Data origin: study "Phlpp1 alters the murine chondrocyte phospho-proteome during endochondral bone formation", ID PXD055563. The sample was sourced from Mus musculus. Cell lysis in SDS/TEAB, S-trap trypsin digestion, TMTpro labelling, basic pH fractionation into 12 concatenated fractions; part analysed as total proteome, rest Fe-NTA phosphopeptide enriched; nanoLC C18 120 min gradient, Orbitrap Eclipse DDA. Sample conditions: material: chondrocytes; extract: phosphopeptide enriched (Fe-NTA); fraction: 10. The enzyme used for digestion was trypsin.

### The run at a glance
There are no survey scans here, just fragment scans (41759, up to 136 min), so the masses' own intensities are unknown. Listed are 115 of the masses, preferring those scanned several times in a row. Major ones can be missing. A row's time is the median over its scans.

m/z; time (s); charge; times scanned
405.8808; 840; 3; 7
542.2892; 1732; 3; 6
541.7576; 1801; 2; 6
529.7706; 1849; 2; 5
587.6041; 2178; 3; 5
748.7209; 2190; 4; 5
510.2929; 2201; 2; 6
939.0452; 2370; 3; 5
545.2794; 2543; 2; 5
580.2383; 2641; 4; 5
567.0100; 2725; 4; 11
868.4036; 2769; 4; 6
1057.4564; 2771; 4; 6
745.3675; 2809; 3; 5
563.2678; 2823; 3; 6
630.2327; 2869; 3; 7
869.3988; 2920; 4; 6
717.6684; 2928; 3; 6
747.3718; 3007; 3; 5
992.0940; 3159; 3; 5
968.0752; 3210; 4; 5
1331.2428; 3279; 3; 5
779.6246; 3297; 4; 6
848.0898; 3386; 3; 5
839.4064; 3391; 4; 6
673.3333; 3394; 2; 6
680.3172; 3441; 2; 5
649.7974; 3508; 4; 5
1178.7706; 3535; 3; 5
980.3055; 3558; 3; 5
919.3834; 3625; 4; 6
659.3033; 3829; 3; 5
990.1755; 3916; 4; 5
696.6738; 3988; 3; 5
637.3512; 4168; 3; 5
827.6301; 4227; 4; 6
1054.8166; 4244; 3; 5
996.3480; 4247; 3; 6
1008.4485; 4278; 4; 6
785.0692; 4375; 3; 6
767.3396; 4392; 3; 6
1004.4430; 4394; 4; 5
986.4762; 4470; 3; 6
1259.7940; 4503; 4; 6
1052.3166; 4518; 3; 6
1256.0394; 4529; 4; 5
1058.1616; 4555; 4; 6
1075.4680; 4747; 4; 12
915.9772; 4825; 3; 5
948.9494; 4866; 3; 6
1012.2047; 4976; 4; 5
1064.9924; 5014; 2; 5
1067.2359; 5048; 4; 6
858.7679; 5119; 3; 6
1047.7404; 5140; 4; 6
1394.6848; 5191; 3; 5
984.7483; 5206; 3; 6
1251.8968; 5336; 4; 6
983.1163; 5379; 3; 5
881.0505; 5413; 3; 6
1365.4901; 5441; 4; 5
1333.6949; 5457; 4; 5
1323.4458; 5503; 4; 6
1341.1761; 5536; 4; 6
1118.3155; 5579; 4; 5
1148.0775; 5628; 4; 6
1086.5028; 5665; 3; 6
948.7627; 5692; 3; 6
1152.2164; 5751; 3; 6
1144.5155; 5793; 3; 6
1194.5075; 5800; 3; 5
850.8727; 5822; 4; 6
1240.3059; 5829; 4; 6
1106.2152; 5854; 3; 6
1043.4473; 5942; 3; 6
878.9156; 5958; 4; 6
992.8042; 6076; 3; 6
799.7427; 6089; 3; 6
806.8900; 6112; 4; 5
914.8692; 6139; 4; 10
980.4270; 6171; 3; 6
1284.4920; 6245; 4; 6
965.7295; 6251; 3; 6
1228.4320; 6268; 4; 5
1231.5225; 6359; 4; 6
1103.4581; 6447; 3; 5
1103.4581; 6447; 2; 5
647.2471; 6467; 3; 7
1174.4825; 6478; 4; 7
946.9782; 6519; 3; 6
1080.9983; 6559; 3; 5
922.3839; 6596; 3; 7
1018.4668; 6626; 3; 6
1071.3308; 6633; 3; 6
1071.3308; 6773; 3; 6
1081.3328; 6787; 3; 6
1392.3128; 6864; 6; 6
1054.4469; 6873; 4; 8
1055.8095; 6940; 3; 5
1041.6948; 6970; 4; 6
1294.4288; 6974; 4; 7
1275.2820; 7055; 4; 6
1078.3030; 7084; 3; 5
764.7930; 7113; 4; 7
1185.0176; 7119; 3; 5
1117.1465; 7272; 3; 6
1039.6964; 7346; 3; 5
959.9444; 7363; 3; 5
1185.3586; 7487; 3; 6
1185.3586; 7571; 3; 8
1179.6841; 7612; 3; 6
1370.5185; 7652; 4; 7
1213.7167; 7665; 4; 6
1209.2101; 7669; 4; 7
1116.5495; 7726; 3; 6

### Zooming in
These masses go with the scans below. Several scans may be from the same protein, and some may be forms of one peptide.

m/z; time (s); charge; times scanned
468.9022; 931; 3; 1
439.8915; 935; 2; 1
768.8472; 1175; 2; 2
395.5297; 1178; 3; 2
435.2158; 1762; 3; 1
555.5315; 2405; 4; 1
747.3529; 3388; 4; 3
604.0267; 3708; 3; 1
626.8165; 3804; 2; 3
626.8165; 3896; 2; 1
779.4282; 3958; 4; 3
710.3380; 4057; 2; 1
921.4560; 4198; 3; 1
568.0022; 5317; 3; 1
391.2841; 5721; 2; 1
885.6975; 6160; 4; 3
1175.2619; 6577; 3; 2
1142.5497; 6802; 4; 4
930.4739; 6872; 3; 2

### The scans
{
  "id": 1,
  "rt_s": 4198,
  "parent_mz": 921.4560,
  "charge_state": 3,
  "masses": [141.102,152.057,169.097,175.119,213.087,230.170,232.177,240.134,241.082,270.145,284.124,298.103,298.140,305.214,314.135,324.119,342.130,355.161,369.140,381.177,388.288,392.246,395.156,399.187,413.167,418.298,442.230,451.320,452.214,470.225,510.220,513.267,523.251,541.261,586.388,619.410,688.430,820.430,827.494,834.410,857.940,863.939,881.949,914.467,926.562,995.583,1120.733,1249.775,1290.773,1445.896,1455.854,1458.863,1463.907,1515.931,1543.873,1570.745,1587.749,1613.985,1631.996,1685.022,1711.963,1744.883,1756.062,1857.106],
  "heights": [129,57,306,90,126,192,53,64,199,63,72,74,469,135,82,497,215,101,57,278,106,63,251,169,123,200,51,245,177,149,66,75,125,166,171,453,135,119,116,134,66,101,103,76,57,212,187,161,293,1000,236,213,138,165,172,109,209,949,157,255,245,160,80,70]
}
Leading candidate: [+42.0106]-S[+79.9663]ETAPAETAAPAPVEK[+304.2071]S[+79.9663]PAK[+304.2071], 0.60 or [+42.0106]-SET[+79.9663]APAETAAPAPVEK[+304.2071]S[+79.9663]PAK[+304.2071], 0.40
Source protein: Histone H1.5 (H1-5, P43276)
Identified fragments, taking the likeliest candidate: 240.134 = internal-APA; 241.082 = b2-H3PO4; 270.145 = internal-TAP; 298.140 = internal-PAE; 305.214 = whole tag; 342.130 = b3-H3PO4; 399.187 = internal-ETAP; 413.167 = b4-H3PO4; 451.320 = y1; 470.225 = internal-PAETA; 510.220 = b5-H3PO4; 541.261 = internal-PAETAA; 619.410 = y3; 688.430 = y4-H3PO4; 926.562 = internal-PAPVEK[+304.2071]; 1120.733 = y5-H3PO4; 1249.775 = y6-H3PO4; 1445.896 = y8-H3PO4; 1543.873 = y8; 1613.985 = y10-H3PO4; 1685.022 = y11-H3PO4; 1711.963 = y10; 1756.062 = y12-H3PO4; 1857.106 = y13-H3PO4

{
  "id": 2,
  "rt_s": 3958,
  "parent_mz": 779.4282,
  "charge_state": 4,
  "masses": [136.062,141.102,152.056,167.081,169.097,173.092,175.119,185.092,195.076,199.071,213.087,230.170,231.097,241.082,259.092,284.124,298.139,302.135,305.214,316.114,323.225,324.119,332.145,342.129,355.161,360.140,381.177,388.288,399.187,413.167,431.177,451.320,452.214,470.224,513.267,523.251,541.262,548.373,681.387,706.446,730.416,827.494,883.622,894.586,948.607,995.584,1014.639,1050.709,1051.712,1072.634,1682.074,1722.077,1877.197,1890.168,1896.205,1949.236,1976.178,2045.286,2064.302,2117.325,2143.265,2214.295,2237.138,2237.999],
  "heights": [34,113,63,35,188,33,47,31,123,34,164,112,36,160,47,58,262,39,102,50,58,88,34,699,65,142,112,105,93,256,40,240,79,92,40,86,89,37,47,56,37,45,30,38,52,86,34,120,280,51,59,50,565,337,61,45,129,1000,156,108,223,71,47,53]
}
Leading candidate: [+42.0106]-SETAPAETAAPAPVEK[+304.2071]S[+79.9663]PAK[+304.2071]K[+304.2071], 0.75 or [+42.0106]-SETAPAET[+79.9663]AAPAPVEK[+304.2071]SPAK[+304.2071]K[+304.2071], 0.25
Source protein: Histone H1.5 (H1-5, P43276)
Identified fragments, taking the likeliest candidate: 231.097 = a2; 241.082 = b2-H2O; 259.092 = b2; 284.124 = internal-ETA-H2O; 298.139 = internal-PAE; 302.135 = internal-ETA; 305.214 = whole tag; 332.145 = a3; 342.129 = b3-H2O; 360.140 = b3; 399.187 = internal-ETAP; 413.167 = b4-H2O; 431.177 = b4; 451.320 = y1; 470.224 = internal-PAETA; 541.262 = internal-PAETAA; 883.622 = y2; 1051.712 = y4; 1072.634 = y11++; 1682.074 = y7-H3PO4; 1949.236 = y10-H3PO4; 1976.178 = y9; 2117.325 = y12-H3PO4

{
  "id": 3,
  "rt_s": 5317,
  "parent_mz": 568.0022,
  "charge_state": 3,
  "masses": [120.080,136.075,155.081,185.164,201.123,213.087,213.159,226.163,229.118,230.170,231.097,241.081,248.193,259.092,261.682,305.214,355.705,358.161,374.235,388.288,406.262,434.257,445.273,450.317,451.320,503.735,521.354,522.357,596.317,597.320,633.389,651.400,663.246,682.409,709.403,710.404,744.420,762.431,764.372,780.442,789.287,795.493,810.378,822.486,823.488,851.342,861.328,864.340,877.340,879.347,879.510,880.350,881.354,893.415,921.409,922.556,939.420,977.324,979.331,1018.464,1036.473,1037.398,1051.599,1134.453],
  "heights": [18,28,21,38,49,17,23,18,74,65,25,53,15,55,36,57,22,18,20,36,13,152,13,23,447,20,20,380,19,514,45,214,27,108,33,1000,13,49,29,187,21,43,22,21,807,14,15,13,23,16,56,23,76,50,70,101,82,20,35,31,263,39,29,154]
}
Leading candidate: [+304.2071]-EYILVEEAK[+304.2071], 0.99
Source protein: Prolyl 4-hydroxylase subunit alpha-2 (P4ha2, Q60716)
Identified fragments: 136.075 = immonium Y; 185.164 = internal-LV-CO; 201.123 = internal-VE-CO; 213.159 = internal-LV; 226.163 = y1++; 229.118 = internal-VE; 231.097 = internal-EE-CO; 241.081 = internal-EE-H2O; 259.092 = internal-EE; 261.682 = y2++; 305.214 = whole tag; 358.161 = internal-VEE; 406.262 = a1; 434.257 = b1; 451.320 = y1; 522.357 = y2; 597.320 = b2; 633.389 = y3-H2O; 651.400 = y3; 682.409 = a3; 710.404 = b3; 762.431 = y4-H2O; 780.442 = y4; 795.493 = a4; 823.488 = b4; 879.510 = y5; 922.556 = b5; 1051.599 = b6

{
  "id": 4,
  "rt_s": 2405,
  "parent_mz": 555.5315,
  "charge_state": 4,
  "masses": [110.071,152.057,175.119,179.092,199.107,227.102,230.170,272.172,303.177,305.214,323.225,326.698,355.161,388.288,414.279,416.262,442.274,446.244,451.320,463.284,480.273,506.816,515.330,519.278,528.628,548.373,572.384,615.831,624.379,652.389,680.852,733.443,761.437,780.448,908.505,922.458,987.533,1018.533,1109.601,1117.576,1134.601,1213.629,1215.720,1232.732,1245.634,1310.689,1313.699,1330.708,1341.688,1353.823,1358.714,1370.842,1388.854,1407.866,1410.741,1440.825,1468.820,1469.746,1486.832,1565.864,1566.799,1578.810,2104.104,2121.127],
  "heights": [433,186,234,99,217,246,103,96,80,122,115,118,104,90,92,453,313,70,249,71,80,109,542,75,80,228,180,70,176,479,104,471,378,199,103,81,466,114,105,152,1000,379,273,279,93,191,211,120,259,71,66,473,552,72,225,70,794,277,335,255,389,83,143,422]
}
Leading candidate: [+304.2071]-HLS[+79.9663]HPEPEQQHVIQR, 0.99
Source protein: Apoptotic chromatin condensation inducer in the nucleus (Acin1, Q9JIX8)
Identified fragments: 110.071 = immonium H; 175.119 = y1; 199.107 = internal-PE-CO; 227.102 = internal-PE; 303.177 = y2; 305.214 = whole tag; 326.698 = y5++; 355.161 = internal-PEQ; 414.279 = a1; 416.262 = y3; 442.274 = b1; 446.244 = y7-NH3++; 515.330 = y4; 519.278 = y8++; 624.379 = b3-H3PO4; 652.389 = y5; 680.852 = y11++; 761.437 = b4-H3PO4; 780.448 = y6; 908.505 = y7; 987.533 = b6-H3PO4; 1117.576 = y9-NH3; 1134.601 = y9; 1213.629 = b8-H3PO4; 1245.634 = y10-H2O; 1341.688 = b9-H3PO4; 1469.746 = b10-H3PO4

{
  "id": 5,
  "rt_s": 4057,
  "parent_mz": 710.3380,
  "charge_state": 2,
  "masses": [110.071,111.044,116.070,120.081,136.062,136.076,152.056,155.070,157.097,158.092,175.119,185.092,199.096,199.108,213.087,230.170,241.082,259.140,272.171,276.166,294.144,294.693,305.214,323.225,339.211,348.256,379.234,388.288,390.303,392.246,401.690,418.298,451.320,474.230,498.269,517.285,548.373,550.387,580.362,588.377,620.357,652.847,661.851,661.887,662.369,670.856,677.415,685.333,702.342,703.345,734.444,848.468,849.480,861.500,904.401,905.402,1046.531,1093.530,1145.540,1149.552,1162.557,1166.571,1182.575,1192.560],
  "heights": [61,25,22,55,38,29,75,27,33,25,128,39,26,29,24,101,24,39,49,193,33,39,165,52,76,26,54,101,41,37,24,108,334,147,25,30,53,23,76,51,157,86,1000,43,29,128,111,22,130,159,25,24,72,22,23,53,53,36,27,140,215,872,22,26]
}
Leading candidate: [+304.2071]-LSDLDS[+79.9663]ETR, 0.99
Source protein: Nuclear migration protein nudC (Nudc, O35685)
Identified fragments: 158.092 = y1-NH3; 175.119 = y1; 259.140 = y2-NH3; 276.166 = y2; 305.214 = whole tag; 390.303 = a1; 418.298 = b1; 474.230 = y4-H3PO4; 620.357 = b3; 702.342 = y6-H3PO4; 848.468 = b5; 904.401 = y8-H3PO4; 1046.531 = b7-H3PO4

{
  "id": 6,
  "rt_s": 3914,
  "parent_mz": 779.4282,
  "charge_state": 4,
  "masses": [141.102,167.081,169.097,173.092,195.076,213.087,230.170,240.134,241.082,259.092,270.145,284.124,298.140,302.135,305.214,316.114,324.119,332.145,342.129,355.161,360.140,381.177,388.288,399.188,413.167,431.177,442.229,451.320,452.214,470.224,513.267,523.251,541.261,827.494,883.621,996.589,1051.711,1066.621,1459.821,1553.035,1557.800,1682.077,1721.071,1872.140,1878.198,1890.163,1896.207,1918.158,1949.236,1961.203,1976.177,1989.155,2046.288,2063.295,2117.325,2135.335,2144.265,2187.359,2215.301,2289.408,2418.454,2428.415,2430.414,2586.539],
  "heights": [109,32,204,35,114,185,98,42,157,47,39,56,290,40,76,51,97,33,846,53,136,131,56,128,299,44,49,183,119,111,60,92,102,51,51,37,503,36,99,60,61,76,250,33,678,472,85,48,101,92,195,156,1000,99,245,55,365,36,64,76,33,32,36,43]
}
Leading candidate: [+42.0106]-SETAPAETAAPAPVEK[+304.2071]S[+79.9663]PAK[+304.2071]K[+304.2071], 0.99
Source protein: Histone H1.5 (H1-5, P43276)
Identified fragments: 141.102 = internal-AP-CO; 169.097 = internal-AP; 173.092 = internal-TA; 240.134 = internal-APA; 241.082 = b2-H2O; 259.092 = b2; 270.145 = internal-TAP; 284.124 = internal-ETA-H2O; 298.140 = internal-PAE; 302.135 = internal-ETA; 305.214 = whole tag; 332.145 = a3; 342.129 = b3-H2O; 360.140 = b3; 399.188 = internal-ETAP; 413.167 = b4-H2O; 431.177 = b4; 451.320 = y1; 470.224 = internal-PAETA; 541.261 = internal-PAETAA; 883.621 = y2; 1051.711 = y4; 1553.035 = y6-H3PO4; 1682.077 = y7-H3PO4; 1878.198 = y9-H3PO4; 1949.236 = y10-H3PO4; 1976.177 = y9; 2046.288 = y11-H3PO4; 2117.325 = y12-H3PO4; 2144.265 = y11; 2215.301 = y12; 2289.408 = y14-H3PO4; 2418.454 = y15-H3PO4; 2586.539 = y17-H3PO4

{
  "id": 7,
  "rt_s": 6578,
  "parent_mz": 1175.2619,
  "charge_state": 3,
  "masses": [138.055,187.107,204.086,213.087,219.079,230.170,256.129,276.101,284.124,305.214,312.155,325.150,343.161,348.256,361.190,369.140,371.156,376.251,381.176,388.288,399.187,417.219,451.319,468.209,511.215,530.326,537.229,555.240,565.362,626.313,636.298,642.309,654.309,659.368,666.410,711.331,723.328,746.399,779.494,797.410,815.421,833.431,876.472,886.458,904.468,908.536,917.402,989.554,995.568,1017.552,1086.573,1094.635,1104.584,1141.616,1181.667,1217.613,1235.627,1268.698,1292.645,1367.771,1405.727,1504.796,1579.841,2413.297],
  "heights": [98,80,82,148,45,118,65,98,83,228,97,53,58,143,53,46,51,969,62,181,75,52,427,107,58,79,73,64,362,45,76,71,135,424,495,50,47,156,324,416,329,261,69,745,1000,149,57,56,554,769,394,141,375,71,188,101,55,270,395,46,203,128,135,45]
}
Leading candidate: [+304.2071]-APGESSAISMGIVSVSS[+79.9663]PDVSSVSELTNK[+304.2071], 0.75 or [+304.2071]-APGESSAISMGIVSVS[+79.9663]SPDVSSVSELTNK[+304.2071], 0.15 or [+304.2071]-APGESSAISMGIVS[+79.9663]VSSPDVSSVSELTNK[+304.2071], 0.10
Source protein: E3 ubiquitin-protein ligase HECTD1 (Hectd1, Q69ZR2)
Identified fragments, taking the likeliest candidate: 187.107 = internal-VS; 213.087 = internal-PD; 219.079 = internal-SM; 276.101 = internal-SMG; 284.124 = internal-PGE; 305.214 = whole tag; 312.155 = internal-PDV; 348.256 = a1; 371.156 = internal-PGES; 376.251 = b1; 399.187 = internal-PDVS; 451.319 = y1; 530.326 = b3; 565.362 = y2; 659.368 = b4; 666.410 = y3; 746.399 = b5; 779.494 = y4; 815.421 = b6-H2O; 833.431 = b6; 876.472 = a7; 886.458 = b7-H2O; 904.468 = b7; 908.536 = y5; 989.554 = a8; 995.568 = y6; 1017.552 = b8; 1086.573 = b9-H2O; 1094.635 = y7; 1104.584 = b9; 1181.667 = y8; 1217.613 = b10-H2O; 1235.627 = b10; 1268.698 = y9; 1292.645 = b11; 1367.771 = y10; 1405.727 = b12; 1504.796 = b13; 1579.841 = y12

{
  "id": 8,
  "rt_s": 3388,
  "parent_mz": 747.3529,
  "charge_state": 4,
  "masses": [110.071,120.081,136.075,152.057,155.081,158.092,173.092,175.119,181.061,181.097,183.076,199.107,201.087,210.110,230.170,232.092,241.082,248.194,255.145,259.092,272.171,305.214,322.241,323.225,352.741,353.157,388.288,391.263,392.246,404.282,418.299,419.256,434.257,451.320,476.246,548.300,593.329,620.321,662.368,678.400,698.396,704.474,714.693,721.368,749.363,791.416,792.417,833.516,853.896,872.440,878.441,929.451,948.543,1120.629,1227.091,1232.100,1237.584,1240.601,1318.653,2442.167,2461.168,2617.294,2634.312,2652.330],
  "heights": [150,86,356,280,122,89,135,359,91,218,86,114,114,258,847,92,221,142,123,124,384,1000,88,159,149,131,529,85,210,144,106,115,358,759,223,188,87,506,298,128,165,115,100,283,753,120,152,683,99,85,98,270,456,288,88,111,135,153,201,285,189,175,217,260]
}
Leading candidate: [+304.2071]-SS[+79.9663]SFSEEK[+304.2071]GES[+79.9663]DDEK[+304.2071]PR, 0.50 or [+304.2071]-SSS[+79.9663]FSEEK[+304.2071]GES[+79.9663]DDEK[+304.2071]PR, 0.30 or [+304.2071]-SSSFS[+79.9663]EEK[+304.2071]GES[+79.9663]DDEK[+304.2071]PR, 0.10
Source protein: Apoptotic chromatin condensation inducer in the nucleus (Acin1, Q9JIX8)
Identified fragments, taking the likeliest candidate: 120.081 = immonium F; 158.092 = y1-NH3; 175.119 = y1; 255.145 = y2-NH3; 272.171 = y2; 305.214 = whole tag; 352.741 = y3++; 392.246 = b1; 548.300 = b3-H3PO4; 704.474 = y3; 833.516 = y4; 948.543 = y5; 1318.653 = y9-H3PO4

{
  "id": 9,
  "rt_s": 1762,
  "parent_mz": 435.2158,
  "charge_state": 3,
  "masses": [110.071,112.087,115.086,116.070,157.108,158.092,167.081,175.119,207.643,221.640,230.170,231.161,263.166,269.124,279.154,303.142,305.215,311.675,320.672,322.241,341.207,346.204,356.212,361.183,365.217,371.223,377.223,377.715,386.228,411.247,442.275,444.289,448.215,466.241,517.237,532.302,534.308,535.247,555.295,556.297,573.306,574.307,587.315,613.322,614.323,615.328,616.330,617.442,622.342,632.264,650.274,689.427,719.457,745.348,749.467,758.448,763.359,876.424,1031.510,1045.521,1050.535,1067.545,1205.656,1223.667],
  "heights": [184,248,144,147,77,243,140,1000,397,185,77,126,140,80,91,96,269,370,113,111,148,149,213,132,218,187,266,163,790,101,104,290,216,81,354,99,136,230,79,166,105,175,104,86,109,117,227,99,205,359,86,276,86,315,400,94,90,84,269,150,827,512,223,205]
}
Leading candidate: [+304.2071]-RLDS[+79.9663]SGER, 0.95 or [+304.2071]-RLDSS[+79.9663]GER, 0.05
Source protein: E3 ubiquitin-protein ligase HECTD1 (Hectd1, Q69ZR2)
Identified fragments, taking the likeliest candidate: 112.087 = immonium R-NH3; 157.108 = y1-H2O; 158.092 = y1-NH3; 175.119 = y1; 231.161 = b1++; 305.215 = whole tag; 361.183 = y3; 448.215 = y4; 517.237 = y5-H3PO4; 632.264 = y6-H3PO4; 689.427 = b3; 745.348 = y7-H3PO4; 758.448 = b4-H3PO4

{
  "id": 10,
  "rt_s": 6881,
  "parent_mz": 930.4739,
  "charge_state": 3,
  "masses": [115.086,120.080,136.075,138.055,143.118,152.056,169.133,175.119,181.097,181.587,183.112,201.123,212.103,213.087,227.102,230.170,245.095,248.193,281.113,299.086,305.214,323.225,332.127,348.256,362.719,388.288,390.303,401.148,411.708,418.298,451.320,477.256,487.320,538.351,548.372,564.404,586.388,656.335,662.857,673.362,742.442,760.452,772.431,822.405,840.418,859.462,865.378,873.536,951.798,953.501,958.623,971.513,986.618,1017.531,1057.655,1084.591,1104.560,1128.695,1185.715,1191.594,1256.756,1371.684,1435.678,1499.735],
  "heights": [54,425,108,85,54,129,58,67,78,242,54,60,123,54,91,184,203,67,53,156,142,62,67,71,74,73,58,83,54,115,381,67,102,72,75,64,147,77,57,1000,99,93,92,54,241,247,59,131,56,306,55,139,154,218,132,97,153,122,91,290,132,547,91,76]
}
Leading candidate: [+304.2071]-LS[+79.9663]VSSLLAAGAPM[+15.9949]SSSASVPNLSSR, 0.95
Source protein: E3 ubiquitin-protein ligase HECTD1 (Hectd1, Q69ZR2)
Identified fragments: 175.119 = y1; 183.112 = internal-SL-H2O; 201.123 = internal-SL; 212.103 = internal-PN; 245.095 = internal-PM[+15.9949]; 305.214 = whole tag; 332.127 = internal-PM[+15.9949]S; 390.303 = a1; 418.298 = b1; 487.320 = b2-H3PO4; 586.388 = b3-H3PO4; 656.335 = y6-NH3; 673.362 = y6; 760.452 = b5-H3PO4; 772.431 = y7; 840.418 = b5-H2O; 859.462 = y8; 873.536 = b6-H3PO4; 953.501 = b6-H2O; 971.513 = b6; 986.618 = b7-H3PO4; 1017.531 = y10; 1057.655 = b8-H3PO4; 1084.591 = b7; 1104.560 = y11; 1128.695 = b9-H3PO4; 1185.715 = b10-H3PO4; 1191.594 = y12; 1256.756 = b11-H3PO4; 1371.684 = y14-CH4SO; 1435.678 = y14; 1499.735 = y16-CH4SO

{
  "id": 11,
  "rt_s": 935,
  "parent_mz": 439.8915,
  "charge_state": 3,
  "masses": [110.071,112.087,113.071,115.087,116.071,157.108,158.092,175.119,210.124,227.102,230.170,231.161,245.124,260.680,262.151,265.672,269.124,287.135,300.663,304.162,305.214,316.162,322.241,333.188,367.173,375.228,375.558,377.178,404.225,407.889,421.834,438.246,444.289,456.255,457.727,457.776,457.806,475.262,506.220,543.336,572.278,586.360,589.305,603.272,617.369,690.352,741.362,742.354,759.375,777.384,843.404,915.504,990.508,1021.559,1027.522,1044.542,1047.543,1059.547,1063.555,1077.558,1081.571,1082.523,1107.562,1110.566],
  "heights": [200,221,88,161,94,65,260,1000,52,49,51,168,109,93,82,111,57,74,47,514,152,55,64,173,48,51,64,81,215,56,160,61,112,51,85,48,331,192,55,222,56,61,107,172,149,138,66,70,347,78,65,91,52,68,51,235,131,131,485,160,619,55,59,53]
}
Leading candidate: [+304.2071]-RS[+79.9663]TNAAASR, 0.98
Source protein: Arginine and glutamate-rich protein 1 (Arglu1, Q3UL36)
Identified fragments: 112.087 = immonium R-NH3; 157.108 = y1-H2O; 158.092 = y1-NH3; 175.119 = y1; 231.161 = b1++; 245.124 = y2-NH3; 262.151 = y2; 265.672 = b2-H3PO4++; 269.124 = internal-TNA-H2O; 287.135 = internal-TNA; 305.214 = whole tag; 316.162 = y3-NH3; 333.188 = y3; 404.225 = y4; 457.727 = b5++; 475.262 = y5; 572.278 = b8++; 589.305 = y6; 690.352 = y7; 759.375 = y8-H3PO4; 843.404 = b4

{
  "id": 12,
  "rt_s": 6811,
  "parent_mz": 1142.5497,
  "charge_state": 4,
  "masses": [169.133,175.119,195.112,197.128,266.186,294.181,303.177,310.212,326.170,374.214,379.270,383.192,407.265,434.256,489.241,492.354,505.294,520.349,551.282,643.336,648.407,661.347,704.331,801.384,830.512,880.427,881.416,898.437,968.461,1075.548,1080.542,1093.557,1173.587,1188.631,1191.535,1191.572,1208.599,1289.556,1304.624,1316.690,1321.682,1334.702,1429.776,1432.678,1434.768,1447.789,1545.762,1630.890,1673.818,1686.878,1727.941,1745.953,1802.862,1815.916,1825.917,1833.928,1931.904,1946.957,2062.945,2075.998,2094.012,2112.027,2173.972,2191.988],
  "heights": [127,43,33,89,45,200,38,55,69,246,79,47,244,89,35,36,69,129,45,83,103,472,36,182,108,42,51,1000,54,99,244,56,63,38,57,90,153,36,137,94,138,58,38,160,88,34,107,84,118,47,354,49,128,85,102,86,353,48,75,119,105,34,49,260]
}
Leading candidate: [+304.2071]-EASS[+79.9663]PPTHIQLQEEMEPVEGPAPPVLIQLS[+79.9663]PPNTDAGAR, 0.65 or [+304.2071]-EAS[+79.9663]SPPTHIQLQEEMEPVEGPAPPVLIQLS[+79.9663]PPNTDAGAR, 0.30
Source protein: Apoptotic chromatin condensation inducer in the nucleus (Acin1, Q9JIX8)
Identified fragments, taking the likeliest candidate: 169.133 = internal-PV-CO; 175.119 = y1; 195.112 = internal-PP; 197.128 = internal-PV; 294.181 = internal-PPV; 303.177 = y3; 310.212 = internal-PVL; 326.170 = internal-EPV; 374.214 = y4; 383.192 = internal-PVEG; 407.265 = internal-PPVL; 434.256 = b1; 489.241 = y5; 505.294 = b2; 520.349 = internal-PPVLI; 551.282 = internal-PVEGPA; 648.407 = internal-PPVLIQ; 661.347 = b4-H3PO4; 704.331 = y7; 801.384 = y8; 880.427 = y9-H2O; 881.416 = y9-NH3; 898.437 = y9; 1080.542 = y11-H3PO4; 1093.557 = b8-H3PO4; 1191.535 = b8; 1208.599 = y12-H3PO4; 1289.556 = y12-NH3; 1304.624 = b9; 1321.682 = y13-H3PO4; 1334.702 = b10-H3PO4; 1432.678 = b10; 1434.768 = y14-H3PO4; 1447.789 = b11-H3PO4; 1545.762 = b11; 1630.890 = y16-H3PO4; 1673.818 = b12; 1727.941 = y17-H3PO4; 1802.862 = b13; 1825.917 = y17; 1833.928 = b14-H3PO4; 1931.904 = b14; 2062.945 = b15; 2094.012 = b16-H3PO4; 2173.972 = b16-H2O; 2191.988 = b16

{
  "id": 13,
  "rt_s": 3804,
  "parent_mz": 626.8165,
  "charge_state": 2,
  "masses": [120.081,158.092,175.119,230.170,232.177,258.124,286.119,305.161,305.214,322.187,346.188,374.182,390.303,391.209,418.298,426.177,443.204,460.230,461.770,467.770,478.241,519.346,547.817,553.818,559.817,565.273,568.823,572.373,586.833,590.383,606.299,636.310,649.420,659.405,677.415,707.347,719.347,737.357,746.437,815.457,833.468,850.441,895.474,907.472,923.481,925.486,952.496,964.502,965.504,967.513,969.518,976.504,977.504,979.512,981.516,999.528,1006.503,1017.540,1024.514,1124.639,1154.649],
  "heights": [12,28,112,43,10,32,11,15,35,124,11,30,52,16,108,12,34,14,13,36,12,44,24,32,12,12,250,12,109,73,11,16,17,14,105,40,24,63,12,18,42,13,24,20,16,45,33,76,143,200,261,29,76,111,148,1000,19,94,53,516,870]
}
Leading candidate: [+304.2071]-ITASSS[+79.9663]FR, 0.85 or [+304.2071]-ITASS[+79.9663]SFR, 0.15
Source protein: Endophilin-A2 (Sh3gl1, Q62419)
Identified fragments, taking the likeliest candidate: 120.081 = immonium F; 158.092 = y1-NH3; 175.119 = y1; 305.161 = y2-NH3; 305.214 = whole tag; 322.187 = y2; 390.303 = a1; 391.209 = y3-H3PO4; 418.298 = b1; 478.241 = y4-H3PO4; 519.346 = b2; 565.273 = y5-H3PO4; 572.373 = b3-H2O; 590.383 = b3; 636.310 = y6-H3PO4; 649.420 = a4; 659.405 = b4-H2O; 677.415 = b4; 737.357 = y7-H3PO4; 746.437 = b5-H2O; 833.468 = b6-H3PO4

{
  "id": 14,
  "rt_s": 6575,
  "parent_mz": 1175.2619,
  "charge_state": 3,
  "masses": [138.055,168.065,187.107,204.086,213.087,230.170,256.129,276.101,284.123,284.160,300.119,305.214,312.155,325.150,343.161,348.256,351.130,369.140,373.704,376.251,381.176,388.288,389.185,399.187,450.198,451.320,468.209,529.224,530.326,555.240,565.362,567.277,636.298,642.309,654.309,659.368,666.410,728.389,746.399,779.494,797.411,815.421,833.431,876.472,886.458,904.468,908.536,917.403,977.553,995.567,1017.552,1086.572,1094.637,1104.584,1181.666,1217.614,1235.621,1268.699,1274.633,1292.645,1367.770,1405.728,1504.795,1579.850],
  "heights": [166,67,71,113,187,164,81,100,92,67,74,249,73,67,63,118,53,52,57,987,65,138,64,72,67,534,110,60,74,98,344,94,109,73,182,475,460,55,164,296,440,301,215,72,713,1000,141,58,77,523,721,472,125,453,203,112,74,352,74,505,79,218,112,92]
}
Leading candidate: [+304.2071]-APGESSAISMGIVSVSS[+79.9663]PDVSSVSELTNK[+304.2071], 0.65 or [+304.2071]-APGESSAISMGIVS[+79.9663]VSSPDVSSVSELTNK[+304.2071], 0.15 or [+304.2071]-APGESSAISMGIVSVS[+79.9663]SPDVSSVSELTNK[+304.2071], 0.15
Source protein: E3 ubiquitin-protein ligase HECTD1 (Hectd1, Q69ZR2)
Identified fragments, taking the likeliest candidate: 187.107 = internal-VS; 213.087 = internal-PD; 276.101 = internal-SMG; 284.123 = internal-PGE; 305.214 = whole tag; 312.155 = internal-PDV; 348.256 = a1; 376.251 = b1; 389.185 = internal-ISMG; 399.187 = internal-PDVS; 451.320 = y1; 529.224 = internal-PGESSA; 530.326 = b3; 565.362 = y2; 659.368 = b4; 666.410 = y3; 728.389 = b5-H2O; 746.399 = b5; 779.494 = y4; 815.421 = b6-H2O; 833.431 = b6; 876.472 = a7; 886.458 = b7-H2O; 904.468 = b7; 908.536 = y5; 977.553 = y6-H2O; 995.567 = y6; 1017.552 = b8; 1086.572 = b9-H2O; 1094.637 = y7; 1104.584 = b9; 1181.666 = y8; 1217.614 = b10-H2O; 1235.621 = b10; 1268.699 = y9; 1274.633 = b11-H2O; 1292.645 = b11; 1367.770 = y10; 1405.728 = b12; 1504.795 = b13; 1579.850 = y12

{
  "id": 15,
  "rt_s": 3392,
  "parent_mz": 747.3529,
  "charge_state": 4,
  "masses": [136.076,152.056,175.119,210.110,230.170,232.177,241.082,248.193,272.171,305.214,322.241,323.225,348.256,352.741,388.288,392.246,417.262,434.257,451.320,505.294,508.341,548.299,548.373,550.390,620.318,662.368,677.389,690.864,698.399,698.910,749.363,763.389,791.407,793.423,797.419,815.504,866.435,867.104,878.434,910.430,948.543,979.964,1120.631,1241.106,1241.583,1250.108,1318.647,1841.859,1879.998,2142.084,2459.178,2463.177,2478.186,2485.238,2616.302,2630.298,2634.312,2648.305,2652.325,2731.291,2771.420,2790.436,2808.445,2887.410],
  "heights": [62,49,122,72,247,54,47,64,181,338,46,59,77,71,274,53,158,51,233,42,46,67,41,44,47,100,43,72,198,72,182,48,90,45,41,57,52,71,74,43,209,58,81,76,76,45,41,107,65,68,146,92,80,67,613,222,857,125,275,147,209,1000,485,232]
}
Leading candidate: [+304.2071]-SS[+79.9663]SFSEEK[+304.2071]GES[+79.9663]DDEK[+304.2071]PR, 0.40 or [+304.2071]-SSS[+79.9663]FSEEK[+304.2071]GES[+79.9663]DDEK[+304.2071]PR, 0.30 or [+304.2071]-SSSFS[+79.9663]EEK[+304.2071]GES[+79.9663]DDEK[+304.2071]PR, 0.10
Source protein: Apoptotic chromatin condensation inducer in the nucleus (Acin1, Q9JIX8), if the peptide is right
Identified fragments, taking the likeliest candidate: 175.119 = y1; 272.171 = y2; 305.214 = whole tag; 352.741 = y3++; 392.246 = b1; 417.262 = y4++; 548.299 = b3-H3PO4; 815.504 = y4-H2O; 948.543 = y5; 1318.647 = y9-H3PO4; 1879.998 = y11-H3PO4

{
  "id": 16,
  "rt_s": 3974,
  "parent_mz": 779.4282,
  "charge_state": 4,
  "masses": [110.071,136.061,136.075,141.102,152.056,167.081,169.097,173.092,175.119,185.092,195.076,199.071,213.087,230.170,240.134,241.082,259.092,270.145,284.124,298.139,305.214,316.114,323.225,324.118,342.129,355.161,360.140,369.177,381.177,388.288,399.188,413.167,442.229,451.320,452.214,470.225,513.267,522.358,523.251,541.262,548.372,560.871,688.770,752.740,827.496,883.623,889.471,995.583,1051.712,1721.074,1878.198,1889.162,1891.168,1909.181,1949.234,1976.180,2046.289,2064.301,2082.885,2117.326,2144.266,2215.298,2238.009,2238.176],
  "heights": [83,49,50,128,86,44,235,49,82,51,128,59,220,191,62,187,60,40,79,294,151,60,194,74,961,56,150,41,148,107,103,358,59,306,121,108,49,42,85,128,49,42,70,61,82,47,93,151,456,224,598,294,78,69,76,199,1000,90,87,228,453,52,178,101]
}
The same precursor as scan 6. Recurring here: that scan's b2, b3, y1, y2, y4, y9, y11 and y12.
Leading candidate: [+42.0106]-SETAPAETAAPAPVEK[+304.2071]S[+79.9663]PAK[+304.2071]K[+304.2071], 0.99
Source protein: Histone H1.5 (H1-5, P43276)
Identified fragments: 141.102 = internal-AP-CO; 169.097 = internal-AP; 173.092 = internal-TA; 240.134 = internal-APA; 241.082 = b2-H2O; 259.092 = b2; 270.145 = internal-TAP; 298.139 = internal-PAE; 305.214 = whole tag; 342.129 = b3-H2O; 360.140 = b3; 369.177 = internal-APAE; 399.188 = internal-ETAP; 413.167 = b4-H2O; 451.320 = y1; 470.225 = internal-PAETA; 541.262 = internal-PAETAA; 560.871 = y5-H3PO4++; 883.623 = y2; 1051.712 = y4; 1878.198 = y9-H3PO4; 1949.234 = y10-H3PO4; 1976.180 = y9; 2046.289 = y11-H3PO4; 2117.326 = y12-H3PO4; 2144.266 = y11; 2215.298 = y12

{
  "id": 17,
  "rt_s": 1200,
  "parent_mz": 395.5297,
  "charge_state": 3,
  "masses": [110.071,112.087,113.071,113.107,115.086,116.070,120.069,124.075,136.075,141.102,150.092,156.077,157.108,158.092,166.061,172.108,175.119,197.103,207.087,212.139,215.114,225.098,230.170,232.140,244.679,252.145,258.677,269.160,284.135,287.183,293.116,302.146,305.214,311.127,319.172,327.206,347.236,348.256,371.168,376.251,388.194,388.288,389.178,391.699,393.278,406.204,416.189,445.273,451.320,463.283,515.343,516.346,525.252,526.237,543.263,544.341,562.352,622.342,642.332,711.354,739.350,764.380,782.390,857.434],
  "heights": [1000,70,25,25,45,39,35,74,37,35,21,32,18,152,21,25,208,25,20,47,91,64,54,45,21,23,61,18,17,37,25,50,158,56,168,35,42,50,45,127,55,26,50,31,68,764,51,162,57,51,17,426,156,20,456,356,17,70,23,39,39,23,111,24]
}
Leading candidate: [+304.2071]-AS[+79.9663]VHSSGR, 0.99
Source protein: FACT complex subunit SPT16 (Supt16h, Q920B9)
Identified fragments: 110.071 = immonium H; 112.087 = immonium R-NH3; 157.108 = y1-H2O; 158.092 = y1-NH3; 175.119 = y1; 197.103 = internal-HS-CO; 207.087 = internal-HS-H2O; 215.114 = y2-NH3; 225.098 = internal-HS; 232.140 = y2; 302.146 = y3-NH3; 305.214 = whole tag; 319.172 = y3; 348.256 = a1; 376.251 = b1; 388.194 = y4-H2O; 389.178 = y4-NH3; 406.204 = y4; 445.273 = b2-H3PO4; 525.252 = y5-H2O; 526.237 = y5-NH3; 543.263 = y5; 544.341 = b3-H3PO4; 642.332 = y6; 711.354 = y7-H3PO4

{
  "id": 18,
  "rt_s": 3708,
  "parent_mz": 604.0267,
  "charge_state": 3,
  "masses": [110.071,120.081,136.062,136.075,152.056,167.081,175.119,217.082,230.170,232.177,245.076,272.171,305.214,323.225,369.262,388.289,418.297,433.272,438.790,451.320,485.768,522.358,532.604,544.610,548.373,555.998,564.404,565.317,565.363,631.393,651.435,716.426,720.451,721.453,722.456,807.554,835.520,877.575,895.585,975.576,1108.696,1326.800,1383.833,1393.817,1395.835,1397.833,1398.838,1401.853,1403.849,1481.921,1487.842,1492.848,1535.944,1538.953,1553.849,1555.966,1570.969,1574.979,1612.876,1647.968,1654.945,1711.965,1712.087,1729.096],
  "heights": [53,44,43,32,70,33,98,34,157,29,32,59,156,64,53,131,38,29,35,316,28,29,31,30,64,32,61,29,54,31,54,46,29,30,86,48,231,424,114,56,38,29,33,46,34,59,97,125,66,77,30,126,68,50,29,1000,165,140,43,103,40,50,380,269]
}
Leading candidate: [+304.2071]-K[+304.2071]AS[+79.9663]PSSLK[+304.2071], 0.80 or [+304.2071]-K[+304.2071]ASPS[+79.9663]SLK[+304.2071], 0.10
Source protein: Zinc finger protein 37 (Zfp37, P17141)
Identified fragments, taking the likeliest candidate: 305.214 = whole tag; 369.262 = b1++; 451.320 = y1; 564.404 = y2; 631.393 = b7-H3PO4++; 651.435 = y3; 720.451 = y4-H2O; 835.520 = y5; 877.575 = b3-H3PO4; 975.576 = y7-H3PO4

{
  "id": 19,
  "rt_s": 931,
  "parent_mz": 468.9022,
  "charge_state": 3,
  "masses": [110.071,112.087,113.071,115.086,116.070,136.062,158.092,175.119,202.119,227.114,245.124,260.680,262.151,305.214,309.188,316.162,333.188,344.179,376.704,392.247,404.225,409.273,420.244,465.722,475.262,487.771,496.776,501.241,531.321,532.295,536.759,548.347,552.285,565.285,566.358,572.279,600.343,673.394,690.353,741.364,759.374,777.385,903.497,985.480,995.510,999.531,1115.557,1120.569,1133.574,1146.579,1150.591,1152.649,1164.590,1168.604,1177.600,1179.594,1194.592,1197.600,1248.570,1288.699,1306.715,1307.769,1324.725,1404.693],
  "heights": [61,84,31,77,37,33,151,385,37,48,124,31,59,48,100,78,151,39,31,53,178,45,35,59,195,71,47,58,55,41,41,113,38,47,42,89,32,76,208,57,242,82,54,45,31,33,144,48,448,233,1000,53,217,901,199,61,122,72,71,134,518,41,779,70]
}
Relative to scan 11, this peptide measures about 87.03 Da heavier. Recurring here: that scan's y1, y2, y3, y4, y5 and y7. Moved by the same mass, divided by the ion's charge: that scan's b5++ to 501.241 (b6++ here).
Leading candidate: [+304.2071]-SRS[+79.9663]TNAAASR, 0.98
Source protein: Arginine and glutamate-rich protein 1 (Arglu1, Q3UL36)
Identified fragments: 112.087 = immonium R-NH3; 158.092 = y1-NH3; 175.119 = y1; 245.124 = y2-NH3; 262.151 = y2; 305.214 = whole tag; 309.188 = b3-H3PO4++; 316.162 = y3-NH3; 333.188 = y3; 392.247 = b1; 404.225 = y4; 465.722 = b5++; 475.262 = y5; 487.771 = b7-H3PO4++; 501.241 = b6++; 531.321 = b2-NH3; 536.759 = b7++; 548.347 = b2; 572.279 = b8++; 690.353 = y7; 759.374 = y8-H3PO4; 903.497 = b6-H3PO4; 1404.693 = prec

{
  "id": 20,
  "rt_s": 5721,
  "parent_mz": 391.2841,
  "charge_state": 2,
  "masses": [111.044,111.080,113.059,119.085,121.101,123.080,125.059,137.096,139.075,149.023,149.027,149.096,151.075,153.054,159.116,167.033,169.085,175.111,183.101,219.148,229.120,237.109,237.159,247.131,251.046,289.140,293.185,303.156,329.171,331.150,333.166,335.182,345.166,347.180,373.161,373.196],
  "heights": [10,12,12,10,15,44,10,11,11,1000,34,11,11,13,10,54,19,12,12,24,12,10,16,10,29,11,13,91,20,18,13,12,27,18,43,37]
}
Leading candidate: unassigned

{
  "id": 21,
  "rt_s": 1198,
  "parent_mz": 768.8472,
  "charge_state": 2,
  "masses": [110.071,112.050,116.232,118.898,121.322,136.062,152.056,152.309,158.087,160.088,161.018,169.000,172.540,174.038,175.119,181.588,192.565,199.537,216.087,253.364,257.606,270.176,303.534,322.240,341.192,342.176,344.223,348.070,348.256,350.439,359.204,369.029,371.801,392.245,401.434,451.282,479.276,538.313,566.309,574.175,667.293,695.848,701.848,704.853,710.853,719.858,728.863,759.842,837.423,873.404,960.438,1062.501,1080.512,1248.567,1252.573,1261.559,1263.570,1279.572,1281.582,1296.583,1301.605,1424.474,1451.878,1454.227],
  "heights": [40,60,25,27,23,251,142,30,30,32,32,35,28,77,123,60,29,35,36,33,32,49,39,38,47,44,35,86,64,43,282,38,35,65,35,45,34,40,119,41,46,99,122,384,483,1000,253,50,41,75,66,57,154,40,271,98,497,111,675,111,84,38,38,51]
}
Leading candidate: [+304.2071]-SSSPSSSSS[+79.9663]PSR, 0.80 or [+304.2071]-SSSPSSSS[+79.9663]SPSR, 0.10 or [+304.2071]-SSSPSSS[+79.9663]SSPSR, 0.05
Source protein: Apoptotic chromatin condensation inducer in the nucleus (Acin1, Q9JIX8)
Identified fragments, taking the likeliest candidate: 175.119 = y1; 341.192 = y3-H2O; 342.176 = y3-NH3; 359.204 = y3; 392.245 = b1; 451.282 = a2; 479.276 = b2; 538.313 = a3; 566.309 = b3; 719.858 = prec-H3PO4++; 759.842 = prec-H2O++; 837.423 = b6; 873.404 = y9-H3PO4; 960.438 = y10-H3PO4; 1080.512 = b9-H3PO4

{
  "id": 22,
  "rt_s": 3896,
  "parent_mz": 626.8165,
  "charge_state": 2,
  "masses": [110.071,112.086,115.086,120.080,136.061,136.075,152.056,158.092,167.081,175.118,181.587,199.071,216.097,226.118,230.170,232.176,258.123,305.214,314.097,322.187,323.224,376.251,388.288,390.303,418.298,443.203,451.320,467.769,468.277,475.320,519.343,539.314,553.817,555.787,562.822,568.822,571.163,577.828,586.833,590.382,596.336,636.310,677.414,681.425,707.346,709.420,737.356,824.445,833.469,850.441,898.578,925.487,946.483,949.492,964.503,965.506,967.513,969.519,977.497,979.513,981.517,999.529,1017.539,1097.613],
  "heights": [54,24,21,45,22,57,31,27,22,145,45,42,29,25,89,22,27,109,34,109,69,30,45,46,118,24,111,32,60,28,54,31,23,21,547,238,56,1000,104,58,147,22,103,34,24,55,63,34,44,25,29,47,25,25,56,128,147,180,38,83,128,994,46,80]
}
Same precursor as scan 13, but 2 min later. Recurring here: that scan's b1, b2, b3, b4, y1 and y2.
Leading candidate: [+304.2071]-ITASSS[+79.9663]FR, 0.55 or [+304.2071]-ITASS[+79.9663]SFR, 0.40
Source protein: Endophilin-A2 (Sh3gl1, Q62419)
Identified fragments, taking the likeliest candidate: 112.086 = immonium R-NH3; 120.080 = immonium F; 158.092 = y1-NH3; 175.118 = y1; 305.214 = whole tag; 322.187 = y2; 390.303 = a1; 418.298 = b1; 519.343 = b2; 577.828 = prec-H3PO4++; 590.382 = b3; 636.310 = y6-H3PO4; 677.414 = b4; 737.356 = y7-H3PO4; 833.469 = b6-H3PO4

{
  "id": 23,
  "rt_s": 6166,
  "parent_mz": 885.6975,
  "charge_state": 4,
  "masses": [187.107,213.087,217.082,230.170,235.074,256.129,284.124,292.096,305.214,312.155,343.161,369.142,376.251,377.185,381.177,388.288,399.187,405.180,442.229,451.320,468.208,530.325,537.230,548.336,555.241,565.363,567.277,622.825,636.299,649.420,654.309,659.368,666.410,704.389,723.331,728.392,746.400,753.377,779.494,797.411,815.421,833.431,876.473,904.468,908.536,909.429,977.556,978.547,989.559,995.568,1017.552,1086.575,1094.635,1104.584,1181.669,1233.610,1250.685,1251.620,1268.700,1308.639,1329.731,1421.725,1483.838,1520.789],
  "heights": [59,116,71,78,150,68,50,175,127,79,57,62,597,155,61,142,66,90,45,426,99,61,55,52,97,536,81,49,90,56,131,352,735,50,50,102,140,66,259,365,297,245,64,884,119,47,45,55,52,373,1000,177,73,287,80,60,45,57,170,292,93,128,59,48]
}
Leading candidate: [+304.2071]-APGESSAISM[+15.9949]GIVSVSS[+79.9663]PDVSSVSELTNK[+304.2071], 0.65 or [+304.2071]-APGESSAISM[+15.9949]GIVSVS[+79.9663]SPDVSSVSELTNK[+304.2071], 0.15 or [+304.2071]-APGESSAISM[+15.9949]GIVS[+79.9663]VSSPDVSSVSELTNK[+304.2071], 0.15
Source protein: E3 ubiquitin-protein ligase HECTD1 (Hectd1, Q69ZR2)
Identified fragments, taking the likeliest candidate: 187.107 = internal-VS; 213.087 = internal-PD; 217.082 = internal-ES; 235.074 = internal-SM[+15.9949]; 284.124 = internal-PGE; 292.096 = internal-SM[+15.9949]G; 305.214 = whole tag; 312.155 = internal-PDV; 376.251 = b1; 399.187 = internal-PDVS; 405.180 = internal-ISM[+15.9949]G; 451.320 = y1; 530.325 = b3; 548.336 = y2-NH3; 565.363 = y2; 659.368 = b4; 666.410 = y3; 728.392 = b5-H2O; 746.400 = b5; 779.494 = y4; 815.421 = b6-H2O; 833.431 = b6; 876.473 = a7; 904.468 = b7; 908.536 = y5; 977.556 = y6-H2O; 978.547 = y6-NH3; 989.559 = a8; 995.568 = y6; 1017.552 = b8; 1086.575 = b9-H2O; 1094.635 = y7; 1104.584 = b9; 1181.669 = y8; 1233.610 = b10-H2O; 1250.685 = y9-H2O; 1251.620 = b10; 1268.700 = y9; 1308.639 = b11; 1421.725 = b12; 1520.789 = b13

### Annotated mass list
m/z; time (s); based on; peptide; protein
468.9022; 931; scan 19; [+304.2071]-SRS[+79.9663]TNAAASR; Arglu1
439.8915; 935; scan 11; [+304.2071]-RS[+79.9663]TNAAASR; Arglu1
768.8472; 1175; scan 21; [+304.2071]-SSSPSSSSS[+79.9663]PSR (site uncertain); Acin1
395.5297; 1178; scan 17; [+304.2071]-AS[+79.9663]VHSSGR; Supt16h
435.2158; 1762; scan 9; [+304.2071]-RLDS[+79.9663]SGER (site uncertain); Hectd1
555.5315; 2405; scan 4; [+304.2071]-HLS[+79.9663]HPEPEQQHVIQR; Acin1
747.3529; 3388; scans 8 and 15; [+304.2071]-SS[+79.9663]SFSEEK[+304.2071]GES[+79.9663]DDEK[+304.2071]PR (site uncertain); Acin1
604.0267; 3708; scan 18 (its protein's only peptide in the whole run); [+304.2071]-K[+304.2071]AS[+79.9663]PSSLK[+304.2071] (site uncertain); Zfp37 (rests on one peptide)
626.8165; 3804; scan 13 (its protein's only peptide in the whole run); [+304.2071]-ITASSS[+79.9663]FR (site uncertain); Sh3gl1 (rests on one peptide)
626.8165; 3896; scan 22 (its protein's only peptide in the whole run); [+304.2071]-ITASSS[+79.9663]FR (site uncertain); Sh3gl1 (rests on one peptide)
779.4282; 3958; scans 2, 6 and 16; [+42.0106]-SETAPAETAAPAPVEK[+304.2071]S[+79.9663]PAK[+304.2071]K[+304.2071]; H1-5
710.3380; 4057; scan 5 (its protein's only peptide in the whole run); [+304.2071]-LSDLDS[+79.9663]ETR; Nudc (rests on one peptide)
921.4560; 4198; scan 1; [+42.0106]-S[+79.9663]ETAPAETAAPAPVEK[+304.2071]S[+79.9663]PAK[+304.2071] (site uncertain); H1-5
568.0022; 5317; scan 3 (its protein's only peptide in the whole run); [+304.2071]-EYILVEEAK[+304.2071]; P4ha2 (rests on one peptide)
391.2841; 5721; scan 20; unknown; -
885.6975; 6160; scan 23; [+304.2071]-APGESSAISM[+15.9949]GIVSVSS[+79.9663]PDVSSVSELTNK[+304.2071] (site uncertain); Hectd1
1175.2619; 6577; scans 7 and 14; [+304.2071]-APGESSAISMGIVSVSS[+79.9663]PDVSSVSELTNK[+304.2071] (site uncertain); Hectd1
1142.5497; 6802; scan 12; [+304.2071]-EASS[+79.9663]PPTHIQLQEEMEPVEGPAPPVLIQLS[+79.9663]PPNTDAGAR (site uncertain); Acin1
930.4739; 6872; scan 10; [+304.2071]-LS[+79.9663]VSSLLAAGAPM[+15.9949]SSSASVPNLSSR; Hectd1

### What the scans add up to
- Scans 1, 2, 6 and 16: 2 peptides of Histone H1.5 (H1-5, P43276). These scans cover residues 2-22 of its 223 residues.
- Scans 4, 8, 12 and 21: 4 peptides of Apoptotic chromatin condensation inducer in the nucleus (Acin1, Q9JIX8). These scans cover residues 206-222, 425-463, 581-592 and 708-722 of its 1338 residues. Scan 15 may belong here too.
- Scans 7, 9, 10, 14 and 23: 3 peptides of E3 ubiquitin-protein ligase HECTD1 (Hectd1, Q69ZR2). These scans cover residues 354-361, 1477-1505 and 1521-1545 of its 2618 residues.
- Scans 11 and 19: 2 peptides of Arginine and glutamate-rich protein 1 (Arglu1, Q3UL36). These scans cover residues 58-67 of its 271 residues.